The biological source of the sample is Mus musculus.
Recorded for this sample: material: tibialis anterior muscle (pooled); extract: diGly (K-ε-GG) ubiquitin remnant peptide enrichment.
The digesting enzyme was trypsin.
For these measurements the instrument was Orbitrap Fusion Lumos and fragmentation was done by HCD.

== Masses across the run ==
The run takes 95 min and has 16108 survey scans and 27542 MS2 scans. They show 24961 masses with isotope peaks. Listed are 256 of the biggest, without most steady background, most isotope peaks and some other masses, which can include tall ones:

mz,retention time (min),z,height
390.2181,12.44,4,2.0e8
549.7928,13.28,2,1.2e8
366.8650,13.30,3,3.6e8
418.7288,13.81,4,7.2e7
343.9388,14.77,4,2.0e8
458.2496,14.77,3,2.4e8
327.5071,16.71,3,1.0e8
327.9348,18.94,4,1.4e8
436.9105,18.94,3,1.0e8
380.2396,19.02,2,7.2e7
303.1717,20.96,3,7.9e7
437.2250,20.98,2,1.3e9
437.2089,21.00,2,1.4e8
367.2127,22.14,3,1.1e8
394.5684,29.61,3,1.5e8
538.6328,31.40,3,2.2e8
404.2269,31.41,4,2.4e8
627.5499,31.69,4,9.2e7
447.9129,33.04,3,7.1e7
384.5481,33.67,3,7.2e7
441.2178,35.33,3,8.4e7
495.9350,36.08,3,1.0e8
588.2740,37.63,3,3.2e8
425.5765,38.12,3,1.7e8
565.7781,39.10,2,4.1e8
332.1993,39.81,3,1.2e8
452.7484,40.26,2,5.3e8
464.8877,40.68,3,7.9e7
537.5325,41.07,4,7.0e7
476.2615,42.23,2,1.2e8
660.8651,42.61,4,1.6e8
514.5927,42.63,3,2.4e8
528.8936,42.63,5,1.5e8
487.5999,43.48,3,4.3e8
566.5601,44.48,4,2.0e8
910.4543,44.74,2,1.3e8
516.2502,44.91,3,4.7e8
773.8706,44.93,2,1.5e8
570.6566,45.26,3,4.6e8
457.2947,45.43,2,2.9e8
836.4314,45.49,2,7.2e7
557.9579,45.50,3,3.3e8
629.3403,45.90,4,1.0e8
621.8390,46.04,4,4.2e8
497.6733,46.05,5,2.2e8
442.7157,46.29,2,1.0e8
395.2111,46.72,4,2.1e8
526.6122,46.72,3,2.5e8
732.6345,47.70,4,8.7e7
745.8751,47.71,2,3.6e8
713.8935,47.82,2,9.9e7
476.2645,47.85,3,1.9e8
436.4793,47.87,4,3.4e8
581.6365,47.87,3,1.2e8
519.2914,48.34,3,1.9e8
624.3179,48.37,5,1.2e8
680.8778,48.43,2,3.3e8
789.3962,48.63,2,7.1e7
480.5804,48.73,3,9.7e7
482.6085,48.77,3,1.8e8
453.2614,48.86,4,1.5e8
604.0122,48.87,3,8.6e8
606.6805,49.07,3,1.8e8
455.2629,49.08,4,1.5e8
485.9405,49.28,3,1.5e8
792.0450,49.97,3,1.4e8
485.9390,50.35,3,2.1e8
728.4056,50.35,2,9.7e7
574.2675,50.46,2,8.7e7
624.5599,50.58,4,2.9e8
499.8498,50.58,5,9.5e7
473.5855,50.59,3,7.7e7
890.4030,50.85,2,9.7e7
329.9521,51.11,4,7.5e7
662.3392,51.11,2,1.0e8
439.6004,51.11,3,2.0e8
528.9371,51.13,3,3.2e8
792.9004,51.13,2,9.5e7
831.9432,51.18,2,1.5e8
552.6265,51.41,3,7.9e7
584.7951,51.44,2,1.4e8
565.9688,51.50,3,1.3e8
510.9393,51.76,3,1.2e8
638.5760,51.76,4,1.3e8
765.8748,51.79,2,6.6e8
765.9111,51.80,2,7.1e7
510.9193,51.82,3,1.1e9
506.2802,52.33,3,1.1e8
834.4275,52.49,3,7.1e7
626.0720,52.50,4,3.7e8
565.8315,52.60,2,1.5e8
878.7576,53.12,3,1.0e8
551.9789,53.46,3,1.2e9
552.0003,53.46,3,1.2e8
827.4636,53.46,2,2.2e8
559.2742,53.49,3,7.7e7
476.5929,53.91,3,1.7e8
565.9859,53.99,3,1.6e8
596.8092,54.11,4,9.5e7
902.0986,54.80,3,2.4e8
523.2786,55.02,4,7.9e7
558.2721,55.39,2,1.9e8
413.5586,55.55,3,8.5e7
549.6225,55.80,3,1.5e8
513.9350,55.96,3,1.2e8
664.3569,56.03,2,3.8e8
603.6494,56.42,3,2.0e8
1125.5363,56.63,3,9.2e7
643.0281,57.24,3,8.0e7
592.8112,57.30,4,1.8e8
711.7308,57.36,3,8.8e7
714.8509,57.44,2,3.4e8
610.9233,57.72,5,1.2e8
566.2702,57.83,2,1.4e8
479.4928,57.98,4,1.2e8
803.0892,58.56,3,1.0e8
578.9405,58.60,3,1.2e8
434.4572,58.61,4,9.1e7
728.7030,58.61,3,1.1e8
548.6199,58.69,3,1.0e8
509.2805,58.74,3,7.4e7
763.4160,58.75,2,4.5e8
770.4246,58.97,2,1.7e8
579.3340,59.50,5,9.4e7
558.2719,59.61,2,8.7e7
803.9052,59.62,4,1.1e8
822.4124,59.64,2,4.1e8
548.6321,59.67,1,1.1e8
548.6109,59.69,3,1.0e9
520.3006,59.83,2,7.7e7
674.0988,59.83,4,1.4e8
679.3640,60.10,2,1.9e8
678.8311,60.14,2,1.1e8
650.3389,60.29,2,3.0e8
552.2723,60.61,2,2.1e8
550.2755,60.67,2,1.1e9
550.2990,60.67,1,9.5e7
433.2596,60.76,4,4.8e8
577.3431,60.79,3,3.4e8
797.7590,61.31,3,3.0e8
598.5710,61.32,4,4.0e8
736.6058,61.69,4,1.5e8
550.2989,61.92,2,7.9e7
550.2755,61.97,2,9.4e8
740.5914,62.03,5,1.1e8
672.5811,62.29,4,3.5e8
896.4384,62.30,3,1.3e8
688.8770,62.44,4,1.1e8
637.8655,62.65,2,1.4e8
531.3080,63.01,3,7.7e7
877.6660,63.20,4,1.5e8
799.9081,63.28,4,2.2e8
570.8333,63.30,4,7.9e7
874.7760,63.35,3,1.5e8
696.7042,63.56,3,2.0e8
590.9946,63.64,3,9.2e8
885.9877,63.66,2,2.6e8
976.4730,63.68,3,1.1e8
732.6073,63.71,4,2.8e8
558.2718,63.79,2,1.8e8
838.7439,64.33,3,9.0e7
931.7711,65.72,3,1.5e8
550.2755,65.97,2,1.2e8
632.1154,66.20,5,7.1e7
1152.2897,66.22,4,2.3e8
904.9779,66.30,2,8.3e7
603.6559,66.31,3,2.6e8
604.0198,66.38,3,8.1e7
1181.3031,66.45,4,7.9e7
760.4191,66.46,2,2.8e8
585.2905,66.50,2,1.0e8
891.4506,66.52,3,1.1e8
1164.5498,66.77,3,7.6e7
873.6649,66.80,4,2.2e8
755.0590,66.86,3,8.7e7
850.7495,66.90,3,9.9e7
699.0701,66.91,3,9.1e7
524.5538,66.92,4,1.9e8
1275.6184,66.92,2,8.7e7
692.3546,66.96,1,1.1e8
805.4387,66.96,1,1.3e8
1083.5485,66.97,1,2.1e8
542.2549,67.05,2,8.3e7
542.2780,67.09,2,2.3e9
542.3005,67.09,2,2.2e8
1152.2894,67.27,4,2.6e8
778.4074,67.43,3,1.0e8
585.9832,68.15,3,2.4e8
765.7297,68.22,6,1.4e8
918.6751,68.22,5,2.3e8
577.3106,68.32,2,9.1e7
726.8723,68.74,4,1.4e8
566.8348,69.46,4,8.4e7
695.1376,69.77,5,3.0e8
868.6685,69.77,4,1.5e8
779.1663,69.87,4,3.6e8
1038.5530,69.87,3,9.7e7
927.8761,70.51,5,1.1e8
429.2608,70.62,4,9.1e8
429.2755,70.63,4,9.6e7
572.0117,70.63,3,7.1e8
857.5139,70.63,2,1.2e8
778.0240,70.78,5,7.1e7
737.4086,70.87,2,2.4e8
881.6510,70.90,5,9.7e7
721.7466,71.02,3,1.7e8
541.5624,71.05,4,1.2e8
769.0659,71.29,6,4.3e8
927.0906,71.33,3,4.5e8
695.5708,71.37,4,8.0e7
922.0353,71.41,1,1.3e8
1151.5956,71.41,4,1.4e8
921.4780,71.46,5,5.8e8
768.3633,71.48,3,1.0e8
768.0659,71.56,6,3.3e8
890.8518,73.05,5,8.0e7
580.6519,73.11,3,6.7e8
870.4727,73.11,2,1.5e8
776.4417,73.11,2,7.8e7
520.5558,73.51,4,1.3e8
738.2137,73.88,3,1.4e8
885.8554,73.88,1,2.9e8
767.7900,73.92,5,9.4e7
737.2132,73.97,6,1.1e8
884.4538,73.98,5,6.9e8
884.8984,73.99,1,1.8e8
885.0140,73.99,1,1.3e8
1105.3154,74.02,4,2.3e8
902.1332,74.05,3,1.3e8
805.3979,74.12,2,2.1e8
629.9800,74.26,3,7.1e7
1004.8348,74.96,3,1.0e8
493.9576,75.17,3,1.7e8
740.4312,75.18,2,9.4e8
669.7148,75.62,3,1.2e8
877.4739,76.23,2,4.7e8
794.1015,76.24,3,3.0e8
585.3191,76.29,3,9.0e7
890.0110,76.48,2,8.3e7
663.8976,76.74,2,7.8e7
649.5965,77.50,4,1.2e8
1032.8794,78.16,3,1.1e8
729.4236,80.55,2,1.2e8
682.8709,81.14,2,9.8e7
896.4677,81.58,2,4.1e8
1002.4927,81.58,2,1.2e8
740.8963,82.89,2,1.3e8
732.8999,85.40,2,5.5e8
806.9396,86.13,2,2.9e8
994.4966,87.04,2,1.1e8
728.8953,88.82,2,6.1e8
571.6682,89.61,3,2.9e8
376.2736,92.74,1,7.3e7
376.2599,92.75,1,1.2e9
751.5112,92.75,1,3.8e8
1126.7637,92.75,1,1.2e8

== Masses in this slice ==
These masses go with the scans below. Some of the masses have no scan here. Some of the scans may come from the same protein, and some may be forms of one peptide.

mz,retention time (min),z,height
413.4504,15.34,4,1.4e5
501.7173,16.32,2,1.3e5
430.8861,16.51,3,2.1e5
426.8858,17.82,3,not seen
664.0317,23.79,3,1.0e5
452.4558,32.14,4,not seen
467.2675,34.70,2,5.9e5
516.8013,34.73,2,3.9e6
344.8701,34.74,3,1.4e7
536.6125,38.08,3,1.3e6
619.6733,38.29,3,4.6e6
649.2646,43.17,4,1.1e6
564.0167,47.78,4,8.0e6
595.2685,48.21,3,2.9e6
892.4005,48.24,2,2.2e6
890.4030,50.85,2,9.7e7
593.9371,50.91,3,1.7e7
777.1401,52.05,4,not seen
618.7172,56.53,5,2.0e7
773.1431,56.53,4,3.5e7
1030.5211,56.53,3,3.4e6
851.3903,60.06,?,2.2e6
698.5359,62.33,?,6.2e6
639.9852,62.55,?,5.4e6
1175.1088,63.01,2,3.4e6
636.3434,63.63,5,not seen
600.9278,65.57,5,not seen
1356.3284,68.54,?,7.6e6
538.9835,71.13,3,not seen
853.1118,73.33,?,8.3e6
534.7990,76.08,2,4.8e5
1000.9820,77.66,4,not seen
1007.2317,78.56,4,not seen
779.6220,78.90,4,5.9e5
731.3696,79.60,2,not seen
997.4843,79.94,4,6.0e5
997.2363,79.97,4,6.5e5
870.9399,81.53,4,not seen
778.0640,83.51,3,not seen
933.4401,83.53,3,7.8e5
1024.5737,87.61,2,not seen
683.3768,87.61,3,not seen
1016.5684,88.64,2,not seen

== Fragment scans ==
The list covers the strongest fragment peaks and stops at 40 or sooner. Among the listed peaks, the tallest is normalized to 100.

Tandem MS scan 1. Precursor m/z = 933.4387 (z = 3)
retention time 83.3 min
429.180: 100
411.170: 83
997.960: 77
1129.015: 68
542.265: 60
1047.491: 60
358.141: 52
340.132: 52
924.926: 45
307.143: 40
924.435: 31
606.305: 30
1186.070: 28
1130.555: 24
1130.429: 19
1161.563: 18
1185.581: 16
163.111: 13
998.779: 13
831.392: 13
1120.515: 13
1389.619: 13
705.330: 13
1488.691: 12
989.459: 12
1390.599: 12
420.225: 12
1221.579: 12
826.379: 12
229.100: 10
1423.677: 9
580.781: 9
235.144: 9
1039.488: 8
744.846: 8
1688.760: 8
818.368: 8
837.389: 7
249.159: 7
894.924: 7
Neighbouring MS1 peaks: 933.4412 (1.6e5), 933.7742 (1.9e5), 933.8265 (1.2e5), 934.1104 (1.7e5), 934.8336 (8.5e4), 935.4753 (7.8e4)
Sequence: C[Pyro-carbamidomethyl]ITALYVFGETHFDRGINDWLC[Carbamidomethyl]K - 70% or anything else - 30%
From: Protein-cysteine N-palmitoyltransferase HHAT-like protein (Hhatl, Q9D1G3), if the peptide is right
Explained peaks: b4 429.180, b4-H2O 411.170, y16^2 997.960, y18^2 1129.015, b5 542.265, y17^2 1047.491, b3 358.141, b3-H2O 340.132, y2 307.143, y15^2 924.435, y4 606.305, y9 1161.563, y19^2 1185.581, y13^2 831.392, y18-NH3^2 1120.515, b6 705.330, y16-NH3^2 989.459, y3 420.225, a2 229.100, y11 1423.677, b18^2 1039.488

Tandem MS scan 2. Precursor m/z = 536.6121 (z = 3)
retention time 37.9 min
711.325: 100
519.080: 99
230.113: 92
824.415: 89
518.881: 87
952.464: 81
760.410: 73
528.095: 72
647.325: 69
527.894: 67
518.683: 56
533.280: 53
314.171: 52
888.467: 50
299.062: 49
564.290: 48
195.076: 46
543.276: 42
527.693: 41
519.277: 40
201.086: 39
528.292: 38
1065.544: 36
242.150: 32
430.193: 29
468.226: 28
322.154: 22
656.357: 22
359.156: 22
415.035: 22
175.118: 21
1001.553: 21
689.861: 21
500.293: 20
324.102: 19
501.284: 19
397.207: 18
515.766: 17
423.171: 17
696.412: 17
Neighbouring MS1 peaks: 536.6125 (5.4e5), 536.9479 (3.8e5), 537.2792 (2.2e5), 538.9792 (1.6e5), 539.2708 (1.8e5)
Sequence: TQEAIIQIM[Oxidation]K[GG]M[Oxidation]R - 99%
From: Cullin-5 (Cul5, Q9D5V5)
Explained peaks: y4 711.325, b2 230.113, y5 824.415, y6 952.464, y5-CH4SO 760.410, y4-CH4SO 647.325, y7^2 533.280, internal EAI 314.171, y6-CH4SO 888.467, y3 564.290, b5 543.276, y7 1065.544, b4 430.193, y6-NH3^2 468.226, y2 322.154, b6 656.357, b3 359.156, y1 175.118, y7-CH4SO 1001.553, y10^2 689.861, y3-CH4SO 500.293

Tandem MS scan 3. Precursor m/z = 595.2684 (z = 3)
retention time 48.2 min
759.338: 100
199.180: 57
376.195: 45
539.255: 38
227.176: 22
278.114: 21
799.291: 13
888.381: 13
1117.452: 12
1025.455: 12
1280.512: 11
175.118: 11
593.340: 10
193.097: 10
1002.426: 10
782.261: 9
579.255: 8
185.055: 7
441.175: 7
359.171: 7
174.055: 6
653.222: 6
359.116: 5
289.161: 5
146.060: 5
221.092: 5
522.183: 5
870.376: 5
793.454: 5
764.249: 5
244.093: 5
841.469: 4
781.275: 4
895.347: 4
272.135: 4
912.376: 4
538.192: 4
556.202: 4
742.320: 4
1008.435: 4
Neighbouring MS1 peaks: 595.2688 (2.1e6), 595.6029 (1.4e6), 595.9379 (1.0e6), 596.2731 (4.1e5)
Sequence: LISW[Trp->Kynurenin]YDNEYGYSNR - 85% or anything else - 15%
From: Glyceraldehyde-3-phosphate dehydrogenase (Gapdh, P16858)
Explained peaks: y6 759.338, a2 199.180, y3 376.195, y4 539.255, b2 227.176, internal SW[Trp->Kynurenin] 278.114, y7 888.381, y9 1117.452, b8 1025.455, y10 1280.512, y1 175.118, internal YG-CO 193.097, y8 1002.426, y5-NH3 579.255, internal SW[Trp->Kynurenin]Y 441.175, internal DNE 359.116, y2 289.161, internal YG 221.092, internal YDNE 522.183, y7-H2O 870.376, internal NE 244.093, y2-NH3 272.135, internal SW[Trp->Kynurenin]YD 556.202, y6-NH3 742.320, b8-NH3 1008.435

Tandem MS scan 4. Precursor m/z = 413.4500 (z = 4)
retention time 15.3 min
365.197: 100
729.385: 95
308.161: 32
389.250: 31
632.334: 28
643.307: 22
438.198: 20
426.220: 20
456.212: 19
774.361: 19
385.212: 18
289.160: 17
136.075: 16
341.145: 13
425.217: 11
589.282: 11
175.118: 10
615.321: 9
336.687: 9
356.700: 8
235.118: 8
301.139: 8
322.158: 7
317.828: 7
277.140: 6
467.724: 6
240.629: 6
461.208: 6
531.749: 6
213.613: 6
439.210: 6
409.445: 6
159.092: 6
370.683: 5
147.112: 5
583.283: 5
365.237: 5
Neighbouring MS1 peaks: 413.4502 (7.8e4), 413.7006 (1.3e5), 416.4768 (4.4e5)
Sequence: HRWYPHGQYHNR - 99%
From: Large ribosomal subunit protein mL42 (Mrpl42, Q9CPV3)
Explained peaks: b4 643.307, y3 426.220, y7^2 456.212, y6 774.361, y2 289.160, immonium Y 136.075, y4 589.282, y1 175.118, b4^2 322.158, b2-NH3 277.140, b7^2 467.724, b3^2 240.629, b8^2 531.749, y3^2 213.613, b6^2 439.210, immonium W 159.092, b5^2 370.683

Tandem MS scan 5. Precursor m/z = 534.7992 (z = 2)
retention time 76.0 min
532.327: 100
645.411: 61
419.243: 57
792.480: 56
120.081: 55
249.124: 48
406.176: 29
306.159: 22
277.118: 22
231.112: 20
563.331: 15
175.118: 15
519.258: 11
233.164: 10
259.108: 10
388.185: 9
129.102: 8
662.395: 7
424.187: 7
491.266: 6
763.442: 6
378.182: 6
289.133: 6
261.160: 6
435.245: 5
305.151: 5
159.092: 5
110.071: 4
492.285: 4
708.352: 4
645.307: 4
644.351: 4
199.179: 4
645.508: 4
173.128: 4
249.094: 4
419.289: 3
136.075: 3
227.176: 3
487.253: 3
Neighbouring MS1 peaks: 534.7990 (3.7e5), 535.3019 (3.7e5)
Sequence: EFFLLIMR - 99%
From: Probable E3 ubiquitin-protein ligase HERC4 (Herc4, Q6PAV2)
Explained peaks: y4 532.327, y5 645.411, y3 419.243, y6 792.480, immonium F 120.081, a2 249.124, b3-H2O 406.176, y2 306.159, b2 277.118, y1 175.118, b4-H2O 519.258, internal FL-CO 233.164, b2-H2O 259.108, b3 424.187, b6 763.442, y2-NH3 289.133, internal FL 261.160, internal LL-CO 199.179, internal LL 227.176

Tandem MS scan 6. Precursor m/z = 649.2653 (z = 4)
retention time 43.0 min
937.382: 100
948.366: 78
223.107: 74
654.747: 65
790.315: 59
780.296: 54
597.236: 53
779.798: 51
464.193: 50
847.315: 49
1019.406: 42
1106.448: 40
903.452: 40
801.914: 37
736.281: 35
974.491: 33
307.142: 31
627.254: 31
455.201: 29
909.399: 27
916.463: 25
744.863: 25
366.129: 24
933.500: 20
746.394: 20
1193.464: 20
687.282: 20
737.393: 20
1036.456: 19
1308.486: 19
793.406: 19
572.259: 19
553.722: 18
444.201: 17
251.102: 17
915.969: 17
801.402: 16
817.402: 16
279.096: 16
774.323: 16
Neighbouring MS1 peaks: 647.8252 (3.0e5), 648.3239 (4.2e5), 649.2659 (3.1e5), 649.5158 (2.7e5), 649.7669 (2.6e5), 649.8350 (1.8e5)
Sequence: YYHYYFVSYDSSATC[Carbamidomethyl]DQHC[Carbamidomethyl]K - 99%
From: Cyclic GMP-AMP phosphodiesterase SMPDL3A (Smpdl3a, P70158)
Explained peaks: b6 937.382, y7 948.366, internal SY-CO 223.107, y11^2 654.747, b5 790.315, y13^2 M+1 780.296, y10^2 597.236, y13^2 779.798, b3 464.193, y6 847.315, y8 1019.406, y9 1106.448, y12^2 736.281, y2 307.142, b4 627.254, internal SYD 366.129, y10 1193.464, y5 687.282, b7 1036.456, y11 1308.486, y4 572.259, y9^2 553.722, y3 444.201, internal SY 251.102, internal YD 279.096

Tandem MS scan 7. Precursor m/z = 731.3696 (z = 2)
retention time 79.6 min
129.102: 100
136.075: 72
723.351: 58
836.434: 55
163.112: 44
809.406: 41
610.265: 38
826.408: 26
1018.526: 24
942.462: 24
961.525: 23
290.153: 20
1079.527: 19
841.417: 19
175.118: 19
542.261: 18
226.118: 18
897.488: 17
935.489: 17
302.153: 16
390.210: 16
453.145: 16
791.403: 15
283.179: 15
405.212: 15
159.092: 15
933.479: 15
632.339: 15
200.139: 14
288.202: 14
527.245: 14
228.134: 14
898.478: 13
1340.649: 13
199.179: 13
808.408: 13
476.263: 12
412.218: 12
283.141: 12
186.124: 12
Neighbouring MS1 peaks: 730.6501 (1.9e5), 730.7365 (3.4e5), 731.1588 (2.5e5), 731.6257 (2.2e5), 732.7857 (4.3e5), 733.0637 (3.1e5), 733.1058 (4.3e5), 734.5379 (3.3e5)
Sequence: no reliable match

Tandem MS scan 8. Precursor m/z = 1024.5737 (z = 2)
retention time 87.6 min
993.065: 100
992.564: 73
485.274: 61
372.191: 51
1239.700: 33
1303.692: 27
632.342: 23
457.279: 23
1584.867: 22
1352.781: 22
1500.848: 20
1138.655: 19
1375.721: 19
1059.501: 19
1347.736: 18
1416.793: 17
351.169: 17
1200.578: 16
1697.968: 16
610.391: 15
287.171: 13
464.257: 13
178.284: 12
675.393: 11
Sequence: [Gln->pyro-Glu]-QFLLFLTGSDRIPILGM[Oxidation]K - 90%
From: Probable E3 ubiquitin-protein ligase HERC4 (Herc4, Q6PAV2)
Explained peaks: prec-CH4SO^2 M+1 993.065, prec-CH4SO^2 992.564, b4 485.274, b3 372.191, y12-CH4SO 1239.700, y12 1303.692, b5 632.342, a4 457.279, b14 1584.867, y13-CH4SO 1352.781, y11-CH4SO 1138.655, y13 1416.793, y3 351.169, b15 1697.968, y6-CH4SO 610.391, y3-CH4SO 287.171, y4 464.257

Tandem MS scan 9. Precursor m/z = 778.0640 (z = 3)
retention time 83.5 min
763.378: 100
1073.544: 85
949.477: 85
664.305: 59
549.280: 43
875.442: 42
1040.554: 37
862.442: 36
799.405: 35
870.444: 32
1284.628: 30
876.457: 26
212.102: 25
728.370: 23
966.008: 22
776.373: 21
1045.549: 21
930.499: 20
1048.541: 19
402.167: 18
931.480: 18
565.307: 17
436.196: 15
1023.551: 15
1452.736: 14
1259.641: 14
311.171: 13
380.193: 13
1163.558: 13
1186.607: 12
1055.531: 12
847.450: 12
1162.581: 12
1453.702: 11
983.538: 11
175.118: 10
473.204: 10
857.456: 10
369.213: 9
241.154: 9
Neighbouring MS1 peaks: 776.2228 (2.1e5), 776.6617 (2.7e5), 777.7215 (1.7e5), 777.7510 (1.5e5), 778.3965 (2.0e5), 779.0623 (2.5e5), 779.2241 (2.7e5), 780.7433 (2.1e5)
Sequence: unknown

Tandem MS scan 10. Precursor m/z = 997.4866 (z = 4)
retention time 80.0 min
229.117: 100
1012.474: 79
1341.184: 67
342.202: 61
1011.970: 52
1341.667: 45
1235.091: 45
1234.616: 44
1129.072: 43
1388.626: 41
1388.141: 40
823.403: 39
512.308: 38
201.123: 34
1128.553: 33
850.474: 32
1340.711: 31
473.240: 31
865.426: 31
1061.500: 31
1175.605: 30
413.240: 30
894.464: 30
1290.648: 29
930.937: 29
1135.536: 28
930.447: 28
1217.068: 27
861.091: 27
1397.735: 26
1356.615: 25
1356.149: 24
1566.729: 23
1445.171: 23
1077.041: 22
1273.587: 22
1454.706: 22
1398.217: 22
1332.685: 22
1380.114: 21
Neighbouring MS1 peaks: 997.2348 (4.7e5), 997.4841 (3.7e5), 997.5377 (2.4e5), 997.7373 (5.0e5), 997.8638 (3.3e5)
Sequence: VEIVAINDPFIDLNYM[Oxidation]VYMFQYDSTHGKFNGTVK as its M+2 isotope - 75% or VEIVAINDP[Oxidation]FIDLNYMVYMFQYDSTHGKFNGTVK as its M+2 isotope - 5% or anything else - 20%
From: Glyceraldehyde-3-phosphate dehydrogenase (Gapdh, P16858), if the peptide is right
Explained peaks for the first candidate: b2 229.117, y17^2 M+1 1012.474, b3 342.202, y17^2 1011.970, b5 512.308, a2 201.123, y8 850.474, internal DPFI 473.240, y18^2 1061.500, y11 1175.605, internal EIVA 413.240, y12 1290.648, y16^2 930.447, y21^2 1273.587

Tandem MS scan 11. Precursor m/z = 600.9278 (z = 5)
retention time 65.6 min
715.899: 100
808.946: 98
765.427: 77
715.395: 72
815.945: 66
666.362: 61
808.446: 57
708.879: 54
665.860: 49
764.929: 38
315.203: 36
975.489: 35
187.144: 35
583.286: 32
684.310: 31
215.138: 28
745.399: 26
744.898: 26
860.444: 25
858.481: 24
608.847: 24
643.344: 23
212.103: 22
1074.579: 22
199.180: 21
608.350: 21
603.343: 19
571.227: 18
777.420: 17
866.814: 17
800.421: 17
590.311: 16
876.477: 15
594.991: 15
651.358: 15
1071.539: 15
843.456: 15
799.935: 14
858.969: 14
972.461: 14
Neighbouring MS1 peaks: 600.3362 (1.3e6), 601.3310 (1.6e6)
Sequence: unidentified

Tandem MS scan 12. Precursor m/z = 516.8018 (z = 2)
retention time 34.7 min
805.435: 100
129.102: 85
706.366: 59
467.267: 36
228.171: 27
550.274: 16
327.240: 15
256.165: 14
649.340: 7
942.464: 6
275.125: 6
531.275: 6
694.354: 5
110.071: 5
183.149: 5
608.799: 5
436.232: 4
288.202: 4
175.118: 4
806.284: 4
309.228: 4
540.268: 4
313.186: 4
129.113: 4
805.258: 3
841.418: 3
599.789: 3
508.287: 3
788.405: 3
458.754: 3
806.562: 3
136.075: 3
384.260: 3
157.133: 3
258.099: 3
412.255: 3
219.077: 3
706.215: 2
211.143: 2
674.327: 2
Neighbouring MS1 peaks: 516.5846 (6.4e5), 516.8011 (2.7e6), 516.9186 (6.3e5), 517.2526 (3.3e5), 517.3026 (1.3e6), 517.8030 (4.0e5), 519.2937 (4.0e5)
Sequence: VKVGVNGFGR - 99%
From: Glyceraldehyde-3-phosphate dehydrogenase (Gapdh, P16858)
Explained peaks: y8 805.435, y7 706.366, y9^2 467.267, b2 228.171, y5 550.274, b3 327.240, internal VGV 256.165, y6 649.340, y4 436.232, y1 175.118, b3-H2O 309.228, immonium R 129.113, prec-NH3^2 508.287, y8-NH3 788.405, y9-NH3^2 458.754, b4 384.260, b2-NH3 211.143

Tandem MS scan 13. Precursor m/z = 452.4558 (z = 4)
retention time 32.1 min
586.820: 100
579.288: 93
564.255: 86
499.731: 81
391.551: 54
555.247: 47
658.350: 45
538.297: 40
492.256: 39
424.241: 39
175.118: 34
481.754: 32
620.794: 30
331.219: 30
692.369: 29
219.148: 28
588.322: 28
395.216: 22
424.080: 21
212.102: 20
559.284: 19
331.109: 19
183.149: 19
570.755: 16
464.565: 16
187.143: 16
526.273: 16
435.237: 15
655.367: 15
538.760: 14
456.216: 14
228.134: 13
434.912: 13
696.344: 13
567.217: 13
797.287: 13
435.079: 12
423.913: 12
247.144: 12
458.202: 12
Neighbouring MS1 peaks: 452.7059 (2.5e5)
Sequence: C[Carbamidomethyl]TSFALESC[Carbamidomethyl]AHPDRR - 90%
From: Protein-cysteine N-palmitoyltransferase HHAT-like protein (Hhatl, Q9D1G3)
Explained peaks: y9^2 564.255, y8^2 499.731, y9-H2O^2 555.247, y1 175.118, y10^2 620.794, y2 331.219, b3-H2O 331.109, y4-NH3 526.273, y7^2 456.216, b5 567.217
Apparently also in the isolation window: GGPLSGPYR/2 at m/z 452.24, with b3 212.102, y3 435.237, y4 492.256, y5 579.288, y6 692.369

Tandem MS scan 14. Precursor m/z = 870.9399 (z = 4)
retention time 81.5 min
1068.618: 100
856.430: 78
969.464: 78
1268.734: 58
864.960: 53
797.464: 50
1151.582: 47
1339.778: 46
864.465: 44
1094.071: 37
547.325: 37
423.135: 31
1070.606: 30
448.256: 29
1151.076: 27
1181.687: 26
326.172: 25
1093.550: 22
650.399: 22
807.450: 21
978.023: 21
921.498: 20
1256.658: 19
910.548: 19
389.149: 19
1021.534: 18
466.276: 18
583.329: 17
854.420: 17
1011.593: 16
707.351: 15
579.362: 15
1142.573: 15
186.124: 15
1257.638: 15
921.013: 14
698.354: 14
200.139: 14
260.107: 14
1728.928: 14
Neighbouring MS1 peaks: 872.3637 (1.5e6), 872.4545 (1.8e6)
Sequence: GKYVVC[Carbamidomethyl]FDPLDGSSNIDC[Carbamidomethyl]LASIGTIFAIYRK as its M+1 isotope - 99%
From: Fructose-1,6-bisphosphatase isozyme 2 (Fbp2, P70695)
Explained peaks: y9 1068.618, y30^4 856.430, b8 969.464, y11 1268.734, y15^2 M+1 864.960, y6 797.464, y21^2 M+1 1151.582, y12 1339.778, y15^2 864.465, b5 547.325, internal C[Carbamidomethyl]FD 423.135, b4 448.256, y21^2 1151.076, y10 1181.687, internal DPL 326.172, y20^2 1093.550, y5 650.399, y17^2 978.023, y7 910.548, internal IDC[Carbamidomethyl] 389.149, y18^2 1021.534, y3 466.276, b7 854.420, y8 1011.593, b6 707.351, y4 579.362, y21-NH3^2 1142.573, b2 186.124, y16^2 921.013, internal VC[Carbamidomethyl] 260.107

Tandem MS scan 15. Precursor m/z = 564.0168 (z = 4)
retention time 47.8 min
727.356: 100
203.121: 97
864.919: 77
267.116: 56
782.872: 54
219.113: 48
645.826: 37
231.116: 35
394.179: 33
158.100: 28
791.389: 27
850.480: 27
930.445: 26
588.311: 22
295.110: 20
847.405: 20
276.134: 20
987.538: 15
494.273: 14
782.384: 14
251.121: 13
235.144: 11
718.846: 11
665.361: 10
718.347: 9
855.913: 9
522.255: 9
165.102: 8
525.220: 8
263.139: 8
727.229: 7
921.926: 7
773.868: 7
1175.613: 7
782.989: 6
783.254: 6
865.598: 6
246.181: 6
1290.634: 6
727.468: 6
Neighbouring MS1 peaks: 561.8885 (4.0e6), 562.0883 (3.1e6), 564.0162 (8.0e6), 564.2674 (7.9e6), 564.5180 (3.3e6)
Sequence: MVYMFQYDSTHGKFNGTVK - 99%
From: Glyceraldehyde-3-phosphate dehydrogenase (Gapdh, P16858)
Explained peaks: y13^2 727.356, a2 203.121, y15^2 864.919, internal YM-CO 267.116, y14-NH3^2 782.872, y12^2 645.826, b2 231.116, b3 394.179, y14^2 791.389, y8 850.480, y16^2 930.445, y11^2 588.311, internal YM 295.110, internal FQ 276.134, y9 987.538, y9^2 494.273, y14-H2O^2 782.384, internal VY-CO 235.144, y13-NH3^2 718.846, y6 665.361, y13-H2O^2 718.347, y15-H2O^2 855.913, b4 525.220, internal VY 263.139, y16-NH3^2 921.926, y11 1175.613, y2 246.181, y12 1290.634

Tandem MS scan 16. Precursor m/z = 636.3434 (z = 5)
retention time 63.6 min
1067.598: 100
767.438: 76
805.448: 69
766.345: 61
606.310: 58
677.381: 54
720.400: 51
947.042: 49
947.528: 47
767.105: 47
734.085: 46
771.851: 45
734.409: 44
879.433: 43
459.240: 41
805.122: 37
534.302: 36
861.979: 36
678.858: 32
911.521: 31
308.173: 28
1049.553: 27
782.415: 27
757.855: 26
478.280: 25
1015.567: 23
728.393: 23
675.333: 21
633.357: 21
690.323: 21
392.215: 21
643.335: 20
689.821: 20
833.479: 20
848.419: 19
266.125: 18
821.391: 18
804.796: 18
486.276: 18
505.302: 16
Sequence: KAC[Carbamidomethyl]VFC[Carbamidomethyl]LVAVHAVIGDELKPHLSQLTGSK - 99%
From: CLIP-associating protein 2 (Clasp2, Q8BRT1)
Explained peaks: y10 1067.598, y22^3 M+1 767.438, y15^2 805.448, b6 766.345, b5 606.310, y19^3 677.381, y7 720.400, y18^2 947.042, y22^3 767.105, y21^3 734.085, b7 879.433, b4 459.240, y10^2 534.302, y16^2 861.979, b12^2 678.858, y17^2 911.521, y6-H2O^2 308.173, b9 1049.553, b21^3 782.415, y19^2 1015.567, b13^2 728.393, y6 633.357, y4 392.215, b11^2 643.335, y8 833.479, y23^3 804.796, y5 505.302

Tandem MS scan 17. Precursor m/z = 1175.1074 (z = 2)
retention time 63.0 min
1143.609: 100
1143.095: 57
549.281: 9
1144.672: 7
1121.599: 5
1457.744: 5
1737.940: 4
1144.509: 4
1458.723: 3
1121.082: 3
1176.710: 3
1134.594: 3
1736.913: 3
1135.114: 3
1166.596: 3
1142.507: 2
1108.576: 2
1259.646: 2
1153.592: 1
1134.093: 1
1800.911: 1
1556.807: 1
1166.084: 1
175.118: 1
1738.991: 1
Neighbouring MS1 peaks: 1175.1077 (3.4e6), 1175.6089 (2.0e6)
Sequence: LTGM[Oxidation]AFRVPTPNVSVVDLTC[Carbamidomethyl]R - 90%
From: Glyceraldehyde-3-phosphate dehydrogenase (Gapdh, P16858) (or a close relative)
Explained peaks: y4 549.281, y13 1457.744, prec-NH3^2 1166.596, y11 1259.646, b17 1800.911, y14 1556.807, prec-H2O^2 1166.084, y1 175.118

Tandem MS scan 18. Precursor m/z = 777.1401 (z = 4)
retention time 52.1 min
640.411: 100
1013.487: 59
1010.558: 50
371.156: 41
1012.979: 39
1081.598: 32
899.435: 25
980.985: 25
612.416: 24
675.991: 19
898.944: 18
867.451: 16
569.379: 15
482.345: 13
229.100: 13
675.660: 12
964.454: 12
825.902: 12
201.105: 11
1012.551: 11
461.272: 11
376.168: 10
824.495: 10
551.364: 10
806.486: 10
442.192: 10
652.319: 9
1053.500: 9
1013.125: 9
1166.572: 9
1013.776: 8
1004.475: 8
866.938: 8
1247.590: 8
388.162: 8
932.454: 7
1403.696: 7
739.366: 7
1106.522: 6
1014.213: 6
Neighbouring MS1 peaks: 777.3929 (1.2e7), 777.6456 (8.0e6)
Sequence: RVIISAPSADAPMFVM[Oxidation]GVNHEKYDNSLK - 75% or RVIISAPSADAPM[Oxidation]FVMGVNHEKYDNSLK - 15%
From: Glyceraldehyde-3-phosphate dehydrogenase (Gapdh, P16858)
Explained peaks for the first candidate: b6 640.411, y17^2 M+1 1013.487, b10 1010.558, internal PSAD 371.156, y17^2 1012.979, b11 1081.598, y17-CH4SO^2 980.985, a6 612.416, y17^3 M+1 675.991, y15^2 898.944, y7 867.451, b5 569.379, b4 482.345, internal PM 229.100, y17^3 675.660, y16^2 964.454, internal PM-CO 201.105, y4 461.272, internal PMF 376.168, b8 824.495, b5-H2O 551.364, b8-H2O 806.486, internal PSADA 442.192, y17-NH3^2 1004.475, y15-CH4SO^2 866.938, y10 1247.590, y16-CH4SO^2 932.454, y12 1403.696, y6 739.366

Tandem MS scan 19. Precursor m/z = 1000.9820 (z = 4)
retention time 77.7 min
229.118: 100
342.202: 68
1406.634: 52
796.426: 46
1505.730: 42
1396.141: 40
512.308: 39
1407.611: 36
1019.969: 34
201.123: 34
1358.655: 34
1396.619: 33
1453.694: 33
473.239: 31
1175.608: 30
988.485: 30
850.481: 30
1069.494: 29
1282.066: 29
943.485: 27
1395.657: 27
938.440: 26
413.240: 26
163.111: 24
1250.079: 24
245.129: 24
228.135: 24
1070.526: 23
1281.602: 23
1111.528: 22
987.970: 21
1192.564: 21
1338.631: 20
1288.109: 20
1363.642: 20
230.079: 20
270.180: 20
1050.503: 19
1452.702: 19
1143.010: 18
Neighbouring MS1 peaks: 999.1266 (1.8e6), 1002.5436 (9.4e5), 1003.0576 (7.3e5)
Sequence: VEIVAINDPFIDLNYM[Oxidation]VYM[Oxidation]FQYDSTHGKFNGTVK - 90%
From: Glyceraldehyde-3-phosphate dehydrogenase (Gapdh, P16858)
Explained peaks: b2 229.118, b3 342.202, b5 512.308, y17^2 1019.969, a2 201.123, y13 1453.694, internal DPFI 473.239, y11 1175.608, y8 850.481, y18^2 1069.494, y23^2 1395.657, y16^2 938.440, internal EIVA 413.240, y17-CH4SO^2 987.970, y19^2 1143.010

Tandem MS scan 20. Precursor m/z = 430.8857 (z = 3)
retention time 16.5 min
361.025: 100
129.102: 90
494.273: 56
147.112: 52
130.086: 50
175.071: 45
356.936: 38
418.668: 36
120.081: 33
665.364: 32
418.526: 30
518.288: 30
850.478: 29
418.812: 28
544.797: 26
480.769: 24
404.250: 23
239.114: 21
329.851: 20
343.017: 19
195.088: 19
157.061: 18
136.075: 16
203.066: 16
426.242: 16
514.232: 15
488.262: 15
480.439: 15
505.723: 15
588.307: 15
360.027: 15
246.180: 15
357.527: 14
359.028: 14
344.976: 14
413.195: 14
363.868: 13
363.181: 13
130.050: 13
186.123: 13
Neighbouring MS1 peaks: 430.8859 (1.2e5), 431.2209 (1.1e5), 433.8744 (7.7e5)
Compared with scan 15, this peptide measures about 962.40 Da lighter. The peaks in common include scan 15's y2, y6, y8, y9^2 and y11^2.
Sequence: DSTHGKFNGTVK - 99%
From: Glyceraldehyde-3-phosphate dehydrogenase (Gapdh, P16858)
Explained peaks: y1-H2O 129.102, y9^2 494.273, y1 147.112, y1-NH3 130.086, a2 175.071, immonium F 120.081, y6 665.364, y5 518.288, y8 850.478, y10^2 544.797, y4 404.250, internal TH 239.114, y9^3 329.851, internal HG 195.088, b2 203.066, b10-H2O^2 514.232, y11^2 588.307, y2 246.180, internal GK 186.123

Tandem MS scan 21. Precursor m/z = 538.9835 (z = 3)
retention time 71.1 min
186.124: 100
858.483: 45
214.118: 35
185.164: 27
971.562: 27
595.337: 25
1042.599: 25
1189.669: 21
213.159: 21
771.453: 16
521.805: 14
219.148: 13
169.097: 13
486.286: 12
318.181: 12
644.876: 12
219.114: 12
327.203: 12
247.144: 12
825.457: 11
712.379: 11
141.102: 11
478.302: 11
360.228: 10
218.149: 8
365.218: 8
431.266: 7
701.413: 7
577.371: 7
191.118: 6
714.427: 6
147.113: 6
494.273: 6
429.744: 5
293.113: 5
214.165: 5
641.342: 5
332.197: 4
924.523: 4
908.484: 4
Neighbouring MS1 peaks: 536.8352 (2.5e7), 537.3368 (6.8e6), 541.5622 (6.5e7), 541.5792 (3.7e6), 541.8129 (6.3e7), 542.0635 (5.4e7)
Sequence: NVIVFALSGHVLFAK - 99%
From: Protein-cysteine N-palmitoyltransferase HHAT-like protein (Hhatl, Q9D1G3)
Explained peaks: a2 186.124, y8 858.483, b2 214.118, internal VI-CO 185.164, y9 971.562, y11^2 595.337, y10 1042.599, y11 1189.669, internal VI 213.159, y7 771.453, y10^2 521.805, internal VF-CO 219.148, y9^2 486.286, internal VFA 318.181, y12^2 644.876, internal FA 219.114, b3 327.203, internal VF 247.144, y4 478.302, internal IVF 360.228, y2 218.149, y3 365.218, internal IVFA 431.266, y13^2 701.413, y5 577.371, internal FA-CO 191.118, y6 714.427, y1 147.113, y8^2 429.744, internal FAL 332.197

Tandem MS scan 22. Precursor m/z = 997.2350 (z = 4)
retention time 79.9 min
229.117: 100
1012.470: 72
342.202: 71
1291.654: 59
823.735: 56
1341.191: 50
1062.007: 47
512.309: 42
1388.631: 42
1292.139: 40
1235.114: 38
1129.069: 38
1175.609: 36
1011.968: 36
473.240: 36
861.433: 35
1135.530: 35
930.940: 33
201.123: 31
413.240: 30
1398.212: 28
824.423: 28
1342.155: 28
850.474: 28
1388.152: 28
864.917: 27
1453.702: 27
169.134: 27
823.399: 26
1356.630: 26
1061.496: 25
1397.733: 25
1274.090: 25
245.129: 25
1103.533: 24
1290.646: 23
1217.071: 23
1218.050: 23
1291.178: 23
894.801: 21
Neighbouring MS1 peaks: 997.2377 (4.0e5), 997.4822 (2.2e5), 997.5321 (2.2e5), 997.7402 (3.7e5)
Compared with scan 19, this peptide measures about 14.99 Da lighter. The peaks in common include that scan's b2, b3, b5, y8, y11 and y13. Moved by the same mass, divided by the ion's charge: that scan's y16^2 to 930.940, y17^2 to 1012.470, y18^2 to 1062.007, y19^2 to 1135.530, y23^2 to 1388.152.
Sequence: VEIVAINDPFIDLNYM[Oxidation]VYMFQ[Deamidated]YDSTHGKFNGTVK - 60% or VEIVAINDPFIDLNYM[Oxidation]VYMFQYDSTHGKFNGTVK as its M+1 isotope - 15% or anything else - 25%
From: Glyceraldehyde-3-phosphate dehydrogenase (Gapdh, P16858), if the peptide is right
Explained peaks for the first candidate: b2 229.117, y17^2 1012.470, b3 342.202, y18^2 1062.007, b5 512.309, y11 1175.609, internal DPFI 473.240, y19^2 1135.530, y16^2 930.940, a2 201.123, internal EIVA 413.240, y8 850.474, y23^2 1388.152, y13 1453.702, y21^2 1274.090, internal PF 245.129, y12 1290.646, y20^2 1217.071

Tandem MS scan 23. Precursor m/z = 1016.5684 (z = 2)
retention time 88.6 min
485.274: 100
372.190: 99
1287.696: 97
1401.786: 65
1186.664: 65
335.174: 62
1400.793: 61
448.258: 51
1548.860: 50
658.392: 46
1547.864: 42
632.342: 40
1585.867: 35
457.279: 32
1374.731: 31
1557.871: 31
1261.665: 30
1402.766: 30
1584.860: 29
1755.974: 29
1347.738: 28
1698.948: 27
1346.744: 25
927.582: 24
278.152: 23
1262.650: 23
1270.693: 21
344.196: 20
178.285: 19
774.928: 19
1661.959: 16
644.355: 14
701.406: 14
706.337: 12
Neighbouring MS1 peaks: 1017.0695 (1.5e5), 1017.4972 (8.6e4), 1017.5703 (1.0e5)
Against scan 8, the neutral mass is about 16.01 Da lighter. Recurring here: scan 8's b3, b4, b5 and b14. Moved by the same mass: that scan's y4 to 448.258, y12 to 1287.696, y13 to 1400.793.
Sequence: [Gln->pyro-Glu]-QFLLFLTGSDRIPILGMK - 99%
From: Probable E3 ubiquitin-protein ligase HERC4 (Herc4, Q6PAV2)
Explained peaks: b4 485.274, b3 372.190, y12 1287.696, y13 M+1 1401.786, y11 1186.664, y3 335.174, y13 1400.793, y4 448.258, y14 M+1 1548.860, y6 658.392, y14 1547.864, b5 632.342, b14 M+1 1585.867, a4 457.279, b12 1374.731, b11 1261.665, b14 1584.860, a12 M+1 1347.738, a12 1346.744, y8 927.582, y2 278.152, y12-NH3 1270.693, a3 344.196, y12^2 644.355

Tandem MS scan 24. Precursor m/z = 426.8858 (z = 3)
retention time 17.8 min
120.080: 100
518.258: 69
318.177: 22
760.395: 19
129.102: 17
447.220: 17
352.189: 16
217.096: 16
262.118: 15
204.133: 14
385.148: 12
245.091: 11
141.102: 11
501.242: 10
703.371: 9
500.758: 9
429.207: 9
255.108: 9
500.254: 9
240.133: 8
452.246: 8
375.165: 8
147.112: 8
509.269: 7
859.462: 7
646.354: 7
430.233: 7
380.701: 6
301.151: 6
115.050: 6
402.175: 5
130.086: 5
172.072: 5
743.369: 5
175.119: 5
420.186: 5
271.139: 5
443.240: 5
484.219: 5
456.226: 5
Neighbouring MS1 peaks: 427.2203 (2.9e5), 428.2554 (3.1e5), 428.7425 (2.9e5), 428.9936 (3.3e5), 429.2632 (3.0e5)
Sequence: FNGTVK[GG]AENGK - 99%
From: Glyceraldehyde-3-phosphate dehydrogenase (Gapdh, P16858)
Explained peaks: immonium F 120.080, y5 518.258, y3 318.177, y6 760.395, y1-H2O 129.102, y4 447.220, b2 262.118, y2 204.133, b2-NH3 245.091, b5-H2O 501.242, y9-NH3^2 500.758, y4-H2O 429.207, y1 147.112, y9^2 509.269, y7 859.462, y7^2 430.233, y6^2 380.701, y3-NH3 301.151, b4-H2O 402.175, y1-NH3 130.086, internal NG 172.072, b4 420.186

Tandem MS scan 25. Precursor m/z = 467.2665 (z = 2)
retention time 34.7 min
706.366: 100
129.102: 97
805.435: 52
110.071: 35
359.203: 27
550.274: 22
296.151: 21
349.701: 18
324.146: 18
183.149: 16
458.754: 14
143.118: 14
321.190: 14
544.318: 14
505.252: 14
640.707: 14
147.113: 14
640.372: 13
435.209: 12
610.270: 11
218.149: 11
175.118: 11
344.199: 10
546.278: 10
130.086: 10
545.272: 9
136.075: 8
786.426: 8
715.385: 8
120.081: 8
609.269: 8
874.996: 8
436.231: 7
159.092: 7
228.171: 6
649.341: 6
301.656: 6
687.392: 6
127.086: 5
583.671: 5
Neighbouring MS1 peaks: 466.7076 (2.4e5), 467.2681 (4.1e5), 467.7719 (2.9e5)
Against scan 12, the neutral mass is about 99.07 Da lighter. The two peak together, so the shorter may have broken off the longer in the ion source. Shared peaks include that scan's y1, y4, y5, y6, y7 and y8. Moved by the same mass: that scan's b3 to 228.171 (b2 here).
Sequence: KVGVNGFGR - 99%
From: Glyceraldehyde-3-phosphate dehydrogenase (Gapdh, P16858)
Explained peaks: y7 706.366, y8 805.435, y5 550.274, prec-NH3^2 458.754, y1 175.118, immonium F 120.081, y4 436.231, b2 228.171, y6 649.341

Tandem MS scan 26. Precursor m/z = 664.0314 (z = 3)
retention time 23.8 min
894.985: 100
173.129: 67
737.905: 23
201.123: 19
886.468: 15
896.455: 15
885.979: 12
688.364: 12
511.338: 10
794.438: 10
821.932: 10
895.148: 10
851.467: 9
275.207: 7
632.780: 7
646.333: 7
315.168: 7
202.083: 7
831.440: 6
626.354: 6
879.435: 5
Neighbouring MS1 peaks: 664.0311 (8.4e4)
Sequence: none found

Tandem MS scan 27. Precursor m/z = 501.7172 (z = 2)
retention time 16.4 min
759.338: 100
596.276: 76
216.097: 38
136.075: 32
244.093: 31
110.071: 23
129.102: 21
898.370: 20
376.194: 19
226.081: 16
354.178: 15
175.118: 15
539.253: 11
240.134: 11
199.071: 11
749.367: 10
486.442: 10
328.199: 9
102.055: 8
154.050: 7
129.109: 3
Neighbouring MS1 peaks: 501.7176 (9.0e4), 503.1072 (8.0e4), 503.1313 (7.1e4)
Compared with scan 3, the neutral mass is about 781.36 Da lighter. The peaks in common include that scan's y1, y3, y4 and y6. Moved by the same mass: scan 3's b8 to 244.093 (b2 here).
Sequence: NEYGYSNR - 99%
From: Glyceraldehyde-3-phosphate dehydrogenase (Gapdh, P16858) (or a close relative)
Explained peaks: y6 759.338, y5 596.276, a2 216.097, immonium Y 136.075, b2 244.093, y3 376.194, b2-H2O 226.081, y1 175.118, y4 539.253, immonium E 102.055

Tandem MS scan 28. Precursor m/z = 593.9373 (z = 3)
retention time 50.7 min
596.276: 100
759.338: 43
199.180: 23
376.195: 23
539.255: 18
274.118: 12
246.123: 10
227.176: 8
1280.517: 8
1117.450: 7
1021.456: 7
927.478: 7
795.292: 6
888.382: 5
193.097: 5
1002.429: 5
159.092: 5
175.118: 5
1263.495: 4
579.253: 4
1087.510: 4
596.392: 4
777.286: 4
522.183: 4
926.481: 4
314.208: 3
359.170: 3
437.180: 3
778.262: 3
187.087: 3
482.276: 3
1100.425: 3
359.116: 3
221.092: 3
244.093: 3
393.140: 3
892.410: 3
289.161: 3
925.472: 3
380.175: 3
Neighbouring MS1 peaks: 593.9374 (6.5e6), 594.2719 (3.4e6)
Against scan 3, this peptide measures about 3.99 Da lighter. Recurring here: scan 3's y2, y3, y4, y6, y7, y8, y9 and y10. Shifted by that mass: scan 3's b8 to 1021.456.
Sequence: LISWYDNEYGYSNR - 99%
From: Glyceraldehyde-3-phosphate dehydrogenase (Gapdh, P16858)
Explained peaks: y5 596.276, y6 759.338, a2 199.180, y3 376.195, y4 539.255, internal SW 274.118, internal SW-CO 246.123, b2 227.176, y10 1280.517, y9 1117.450, b8 1021.456, y7 888.382, internal YG-CO 193.097, y8 1002.429, immonium W 159.092, y1 175.118, y10-NH3 1263.495, y5-NH3 579.253, internal YDNE 522.183, b3 314.208, y3-NH3 359.170, internal SWY 437.180, b4-H2O 482.276, y9-NH3 1100.425, internal DNE 359.116, internal YG 221.092, internal NE 244.093, internal YDN 393.140, b7 892.410, y2 289.161, y6^2 380.175

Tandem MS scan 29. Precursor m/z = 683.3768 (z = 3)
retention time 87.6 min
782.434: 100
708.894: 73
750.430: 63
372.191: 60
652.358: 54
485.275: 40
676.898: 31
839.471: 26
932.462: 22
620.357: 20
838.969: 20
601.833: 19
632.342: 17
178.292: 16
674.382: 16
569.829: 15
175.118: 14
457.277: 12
Same neutral mass as scan 8, at another charge and at about the same time. Recurring here: scan 8's b3, b4 and b5.
Sequence: [Gln->pyro-Glu]-QFLLFLTGSDRIPILGM[Oxidation]K - 90%
From: Probable E3 ubiquitin-protein ligase HERC4 (Herc4, Q6PAV2)
Explained peaks: y14^2 782.434, y13^2 708.894, y14-CH4SO^2 750.430, b3 372.191, y12^2 652.358, b4 485.275, y13-CH4SO^2 676.898, y15^2 M+1 839.471, y12-CH4SO^2 620.357, y15^2 838.969, y11^2 601.833, b5 632.342, y6 674.382, y11-CH4SO^2 569.829, a4 457.277

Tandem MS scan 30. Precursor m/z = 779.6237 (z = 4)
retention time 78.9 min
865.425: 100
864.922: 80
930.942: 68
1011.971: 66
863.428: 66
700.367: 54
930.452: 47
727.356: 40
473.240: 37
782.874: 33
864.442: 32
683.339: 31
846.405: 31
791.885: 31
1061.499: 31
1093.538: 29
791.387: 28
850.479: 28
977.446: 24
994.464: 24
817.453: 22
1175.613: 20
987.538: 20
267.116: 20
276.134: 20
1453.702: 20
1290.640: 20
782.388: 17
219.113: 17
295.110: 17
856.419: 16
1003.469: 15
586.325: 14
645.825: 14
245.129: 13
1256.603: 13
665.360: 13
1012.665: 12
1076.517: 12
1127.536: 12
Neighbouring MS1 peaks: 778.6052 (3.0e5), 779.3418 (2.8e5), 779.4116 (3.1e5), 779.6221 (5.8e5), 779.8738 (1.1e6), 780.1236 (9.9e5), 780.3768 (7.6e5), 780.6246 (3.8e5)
Compared with scan 15, the neutral mass is about 862.43 Da heavier. Recurring here: that scan's y8, y9, y11, y12, y12^2, y13^2, y14^2 and y15^2. Moved by the same mass: that scan's b2 to 1093.538 (b9 here), b3 to 1256.603 (b10 here).
Sequence: PFIDLNYMVYMFQYDSTHGKFNGTVK - 99%
From: Glyceraldehyde-3-phosphate dehydrogenase (Gapdh, P16858)
Explained peaks: y15^2 M+1 865.425, y15^2 864.922, y17^2 1011.971, b7 863.428, b6 700.367, y13^2 727.356, b4 473.240, y14-NH3^2 782.874, b6-NH3 683.339, b7-NH3 846.405, y14^2 M+1 791.885, y18^2 1061.499, b9 1093.538, y14^2 791.387, y8 850.479, b8-NH3 977.446, b8 994.464, y11 1175.613, y9 987.538, internal YM-CO 267.116, internal FQ 276.134, y13 1453.702, y12 1290.640, y14-H2O^2 782.388, internal YM 295.110, y17-NH3^2 1003.469, b5 586.325, y12^2 645.825, b2 245.129, b10 1256.603, y6 665.360, b9-NH3 1076.517

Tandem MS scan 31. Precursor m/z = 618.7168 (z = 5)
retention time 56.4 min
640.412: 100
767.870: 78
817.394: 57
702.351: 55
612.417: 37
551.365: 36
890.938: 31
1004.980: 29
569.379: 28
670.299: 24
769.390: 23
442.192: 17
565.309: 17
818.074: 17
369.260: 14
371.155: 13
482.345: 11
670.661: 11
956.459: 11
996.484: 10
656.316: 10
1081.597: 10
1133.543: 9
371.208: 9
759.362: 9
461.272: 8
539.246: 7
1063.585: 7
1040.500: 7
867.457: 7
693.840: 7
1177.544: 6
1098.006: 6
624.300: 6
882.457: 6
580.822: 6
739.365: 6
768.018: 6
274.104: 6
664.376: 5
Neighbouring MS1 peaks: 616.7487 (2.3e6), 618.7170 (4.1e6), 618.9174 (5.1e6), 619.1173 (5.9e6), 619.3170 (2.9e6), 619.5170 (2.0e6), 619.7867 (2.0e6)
Sequence: RVIISAPSADAPMFVMGVNHEKYDNSLK - 99%
From: Glyceraldehyde-3-phosphate dehydrogenase (Gapdh, P16858)
Explained peaks: b6 640.412, y13^2 767.870, y14^2 817.394, y12^2 702.351, a6 612.417, b5-H2O 551.365, y15^2 890.938, y17^2 1004.980, b5 569.379, internal PSADA 442.192, b3 369.260, internal PSAD 371.155, b4 482.345, y16^2 956.459, y8 996.484, b11 1081.597, y9 1133.543, y13-NH3^2 759.362, y4 461.272, internal PSADAP 539.246, b11-H2O 1063.585, y18^2 1040.500, y7 867.457, y12-NH3^2 693.840, y19^2 1098.006, y10^2 624.300, b12-H2O^2 580.822, y6 739.365, internal SAD 274.104

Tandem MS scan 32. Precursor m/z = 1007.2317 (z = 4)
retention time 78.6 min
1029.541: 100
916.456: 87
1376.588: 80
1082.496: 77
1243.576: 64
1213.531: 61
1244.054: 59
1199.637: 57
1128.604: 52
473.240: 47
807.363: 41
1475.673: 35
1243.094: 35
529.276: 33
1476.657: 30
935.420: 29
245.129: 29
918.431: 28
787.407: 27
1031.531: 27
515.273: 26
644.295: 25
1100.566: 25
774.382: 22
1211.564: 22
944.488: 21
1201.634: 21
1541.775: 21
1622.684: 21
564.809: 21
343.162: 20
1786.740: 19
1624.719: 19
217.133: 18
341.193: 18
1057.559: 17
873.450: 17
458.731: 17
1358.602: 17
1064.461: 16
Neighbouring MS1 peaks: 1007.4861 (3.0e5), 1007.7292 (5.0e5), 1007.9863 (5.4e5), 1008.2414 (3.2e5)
Sequence: AAIC[Carbamidomethyl]SGKVEIVAINDPFIDLNYM[Oxidation]VYMFQYDSTHGK - 99%
From: Glyceraldehyde-3-phosphate dehydrogenase (Gapdh, P16858)
Explained peaks: b10 1029.541, b9 916.456, y11 1376.588, y9 1082.496, y10 1213.531, b12 1199.637, b11 1128.604, internal DPFI 473.240, y7 807.363, y12 1475.673, y5 529.276, y8 935.420, internal PF 245.129, b8 787.407, b10^2 515.273, y6 644.295, b15 1541.775, y13 1622.684, b11^2 564.809, internal IND 343.162, internal PF-CO 217.133, y3 341.193, b9^2 458.731, y11-H2O 1358.602, y17^2 1064.461

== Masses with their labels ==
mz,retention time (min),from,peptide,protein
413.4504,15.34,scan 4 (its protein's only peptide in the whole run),HRWYPHGQYHNR,Mrpl42 (rests on one peptide)
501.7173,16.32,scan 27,NEYGYSNR,Gapdh (or a close relative)
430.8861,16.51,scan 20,DSTHGKFNGTVK,Gapdh
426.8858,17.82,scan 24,FNGTVK[GG]AENGK,Gapdh
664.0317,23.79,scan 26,not assigned,-
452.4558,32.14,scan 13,C[Carbamidomethyl]TSFALESC[Carbamidomethyl]AHPDRR,Hhatl
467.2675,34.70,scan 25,KVGVNGFGR,Gapdh
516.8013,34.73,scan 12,VKVGVNGFGR,Gapdh
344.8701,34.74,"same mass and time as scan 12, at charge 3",VKVGVNGFGR,Gapdh
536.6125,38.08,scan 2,TQEAIIQIM[Oxidation]K[GG]M[Oxidation]R,Cul5
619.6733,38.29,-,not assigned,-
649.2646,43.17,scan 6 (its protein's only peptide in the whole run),YYHYYFVSYDSSATC[Carbamidomethyl]DQHC[Carbamidomethyl]K,Smpdl3a (rests on one peptide)
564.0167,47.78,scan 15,MVYMFQYDSTHGKFNGTVK,Gapdh
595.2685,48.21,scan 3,LISW[Trp->Kynurenin]YDNEYGYSNR,Gapdh
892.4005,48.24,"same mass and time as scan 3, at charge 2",LISW[Trp->Kynurenin]YDNEYGYSNR,Gapdh
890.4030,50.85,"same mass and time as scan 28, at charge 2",LISWYDNEYGYSNR,Gapdh
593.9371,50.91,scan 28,LISWYDNEYGYSNR,Gapdh
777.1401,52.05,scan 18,RVIISAPSADAPMFVM[Oxidation]GVNHEKYDNSLK (site uncertain),Gapdh
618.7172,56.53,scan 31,RVIISAPSADAPMFVMGVNHEKYDNSLK,Gapdh
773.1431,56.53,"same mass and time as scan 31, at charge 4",RVIISAPSADAPMFVMGVNHEKYDNSLK,Gapdh
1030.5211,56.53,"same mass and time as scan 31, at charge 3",RVIISAPSADAPMFVMGVNHEKYDNSLK,Gapdh
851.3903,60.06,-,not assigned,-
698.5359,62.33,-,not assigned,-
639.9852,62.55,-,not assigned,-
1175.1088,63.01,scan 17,LTGM[Oxidation]AFRVPTPNVSVVDLTC[Carbamidomethyl]R,Gapdh (or a close relative)
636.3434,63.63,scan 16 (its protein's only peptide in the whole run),KAC[Carbamidomethyl]VFC[Carbamidomethyl]LVAVHAVIGDELKPHLSQLTGSK,Clasp2 (rests on one peptide)
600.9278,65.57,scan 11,not assigned,-
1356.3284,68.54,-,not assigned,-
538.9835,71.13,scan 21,NVIVFALSGHVLFAK,Hhatl
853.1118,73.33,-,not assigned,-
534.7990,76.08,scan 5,EFFLLIMR,Herc4
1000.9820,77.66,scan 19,VEIVAINDPFIDLNYM[Oxidation]VYM[Oxidation]FQYDSTHGKFNGTVK,Gapdh
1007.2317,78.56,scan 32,AAIC[Carbamidomethyl]SGKVEIVAINDPFIDLNYM[Oxidation]VYMFQYDSTHGK,Gapdh
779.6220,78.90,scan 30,PFIDLNYMVYMFQYDSTHGKFNGTVK,Gapdh
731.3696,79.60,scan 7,not assigned,-
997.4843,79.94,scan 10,VEIVAINDPFIDLNYM[Oxidation]VYMFQYDSTHGKFNGTVK as its M+2 isotope (uncertain),"Gapdh, if the peptide is right"
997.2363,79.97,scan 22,VEIVAINDPFIDLNYM[Oxidation]VYMFQ[Deamidated]YDSTHGKFNGTVK (uncertain),"Gapdh, if the peptide is right"
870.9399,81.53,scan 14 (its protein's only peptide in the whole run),GKYVVC[Carbamidomethyl]FDPLDGSSNIDC[Carbamidomethyl]LASIGTIFAIYRK as its M+1 isotope,Fbp2 (rests on one peptide)
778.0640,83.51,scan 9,not assigned,-
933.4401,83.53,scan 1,C[Pyro-carbamidomethyl]ITALYVFGETHFDRGINDWLC[Carbamidomethyl]K (uncertain),"Hhatl, if the peptide is right"
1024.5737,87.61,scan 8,[Gln->pyro-Glu]-QFLLFLTGSDRIPILGM[Oxidation]K,Herc4
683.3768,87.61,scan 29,[Gln->pyro-Glu]-QFLLFLTGSDRIPILGM[Oxidation]K,Herc4
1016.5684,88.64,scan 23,[Gln->pyro-Glu]-QFLLFLTGSDRIPILGMK,Herc4

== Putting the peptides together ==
- Scans 3, 12, 15, 17, 18, 19, 20, 24, 25, 27, 28, 30, 31 and 32: 12 peptides of Glyceraldehyde-3-phosphate dehydrogenase (Gapdh, P16858). These scans cover residues 2-11, 19-64, 116-143, 226-246 and 308-321 of its 333 residues. 2 of the peptides could also come from a close relative. Scans 10 and 22 may belong here too.
- Scans 5, 8, 23 and 29: 2 peptides of Probable E3 ubiquitin-protein ligase HERC4 (Herc4, Q6PAV2). These scans cover residues 756-763 and 986-1003 of its 1057 residues.
- Scans 13 and 21: 2 peptides of Protein-cysteine N-palmitoyltransferase HHAT-like protein (Hhatl, Q9D1G3). These scans cover residues 74-88 and 187-201 of its 503 residues. Scan 1 may belong here too.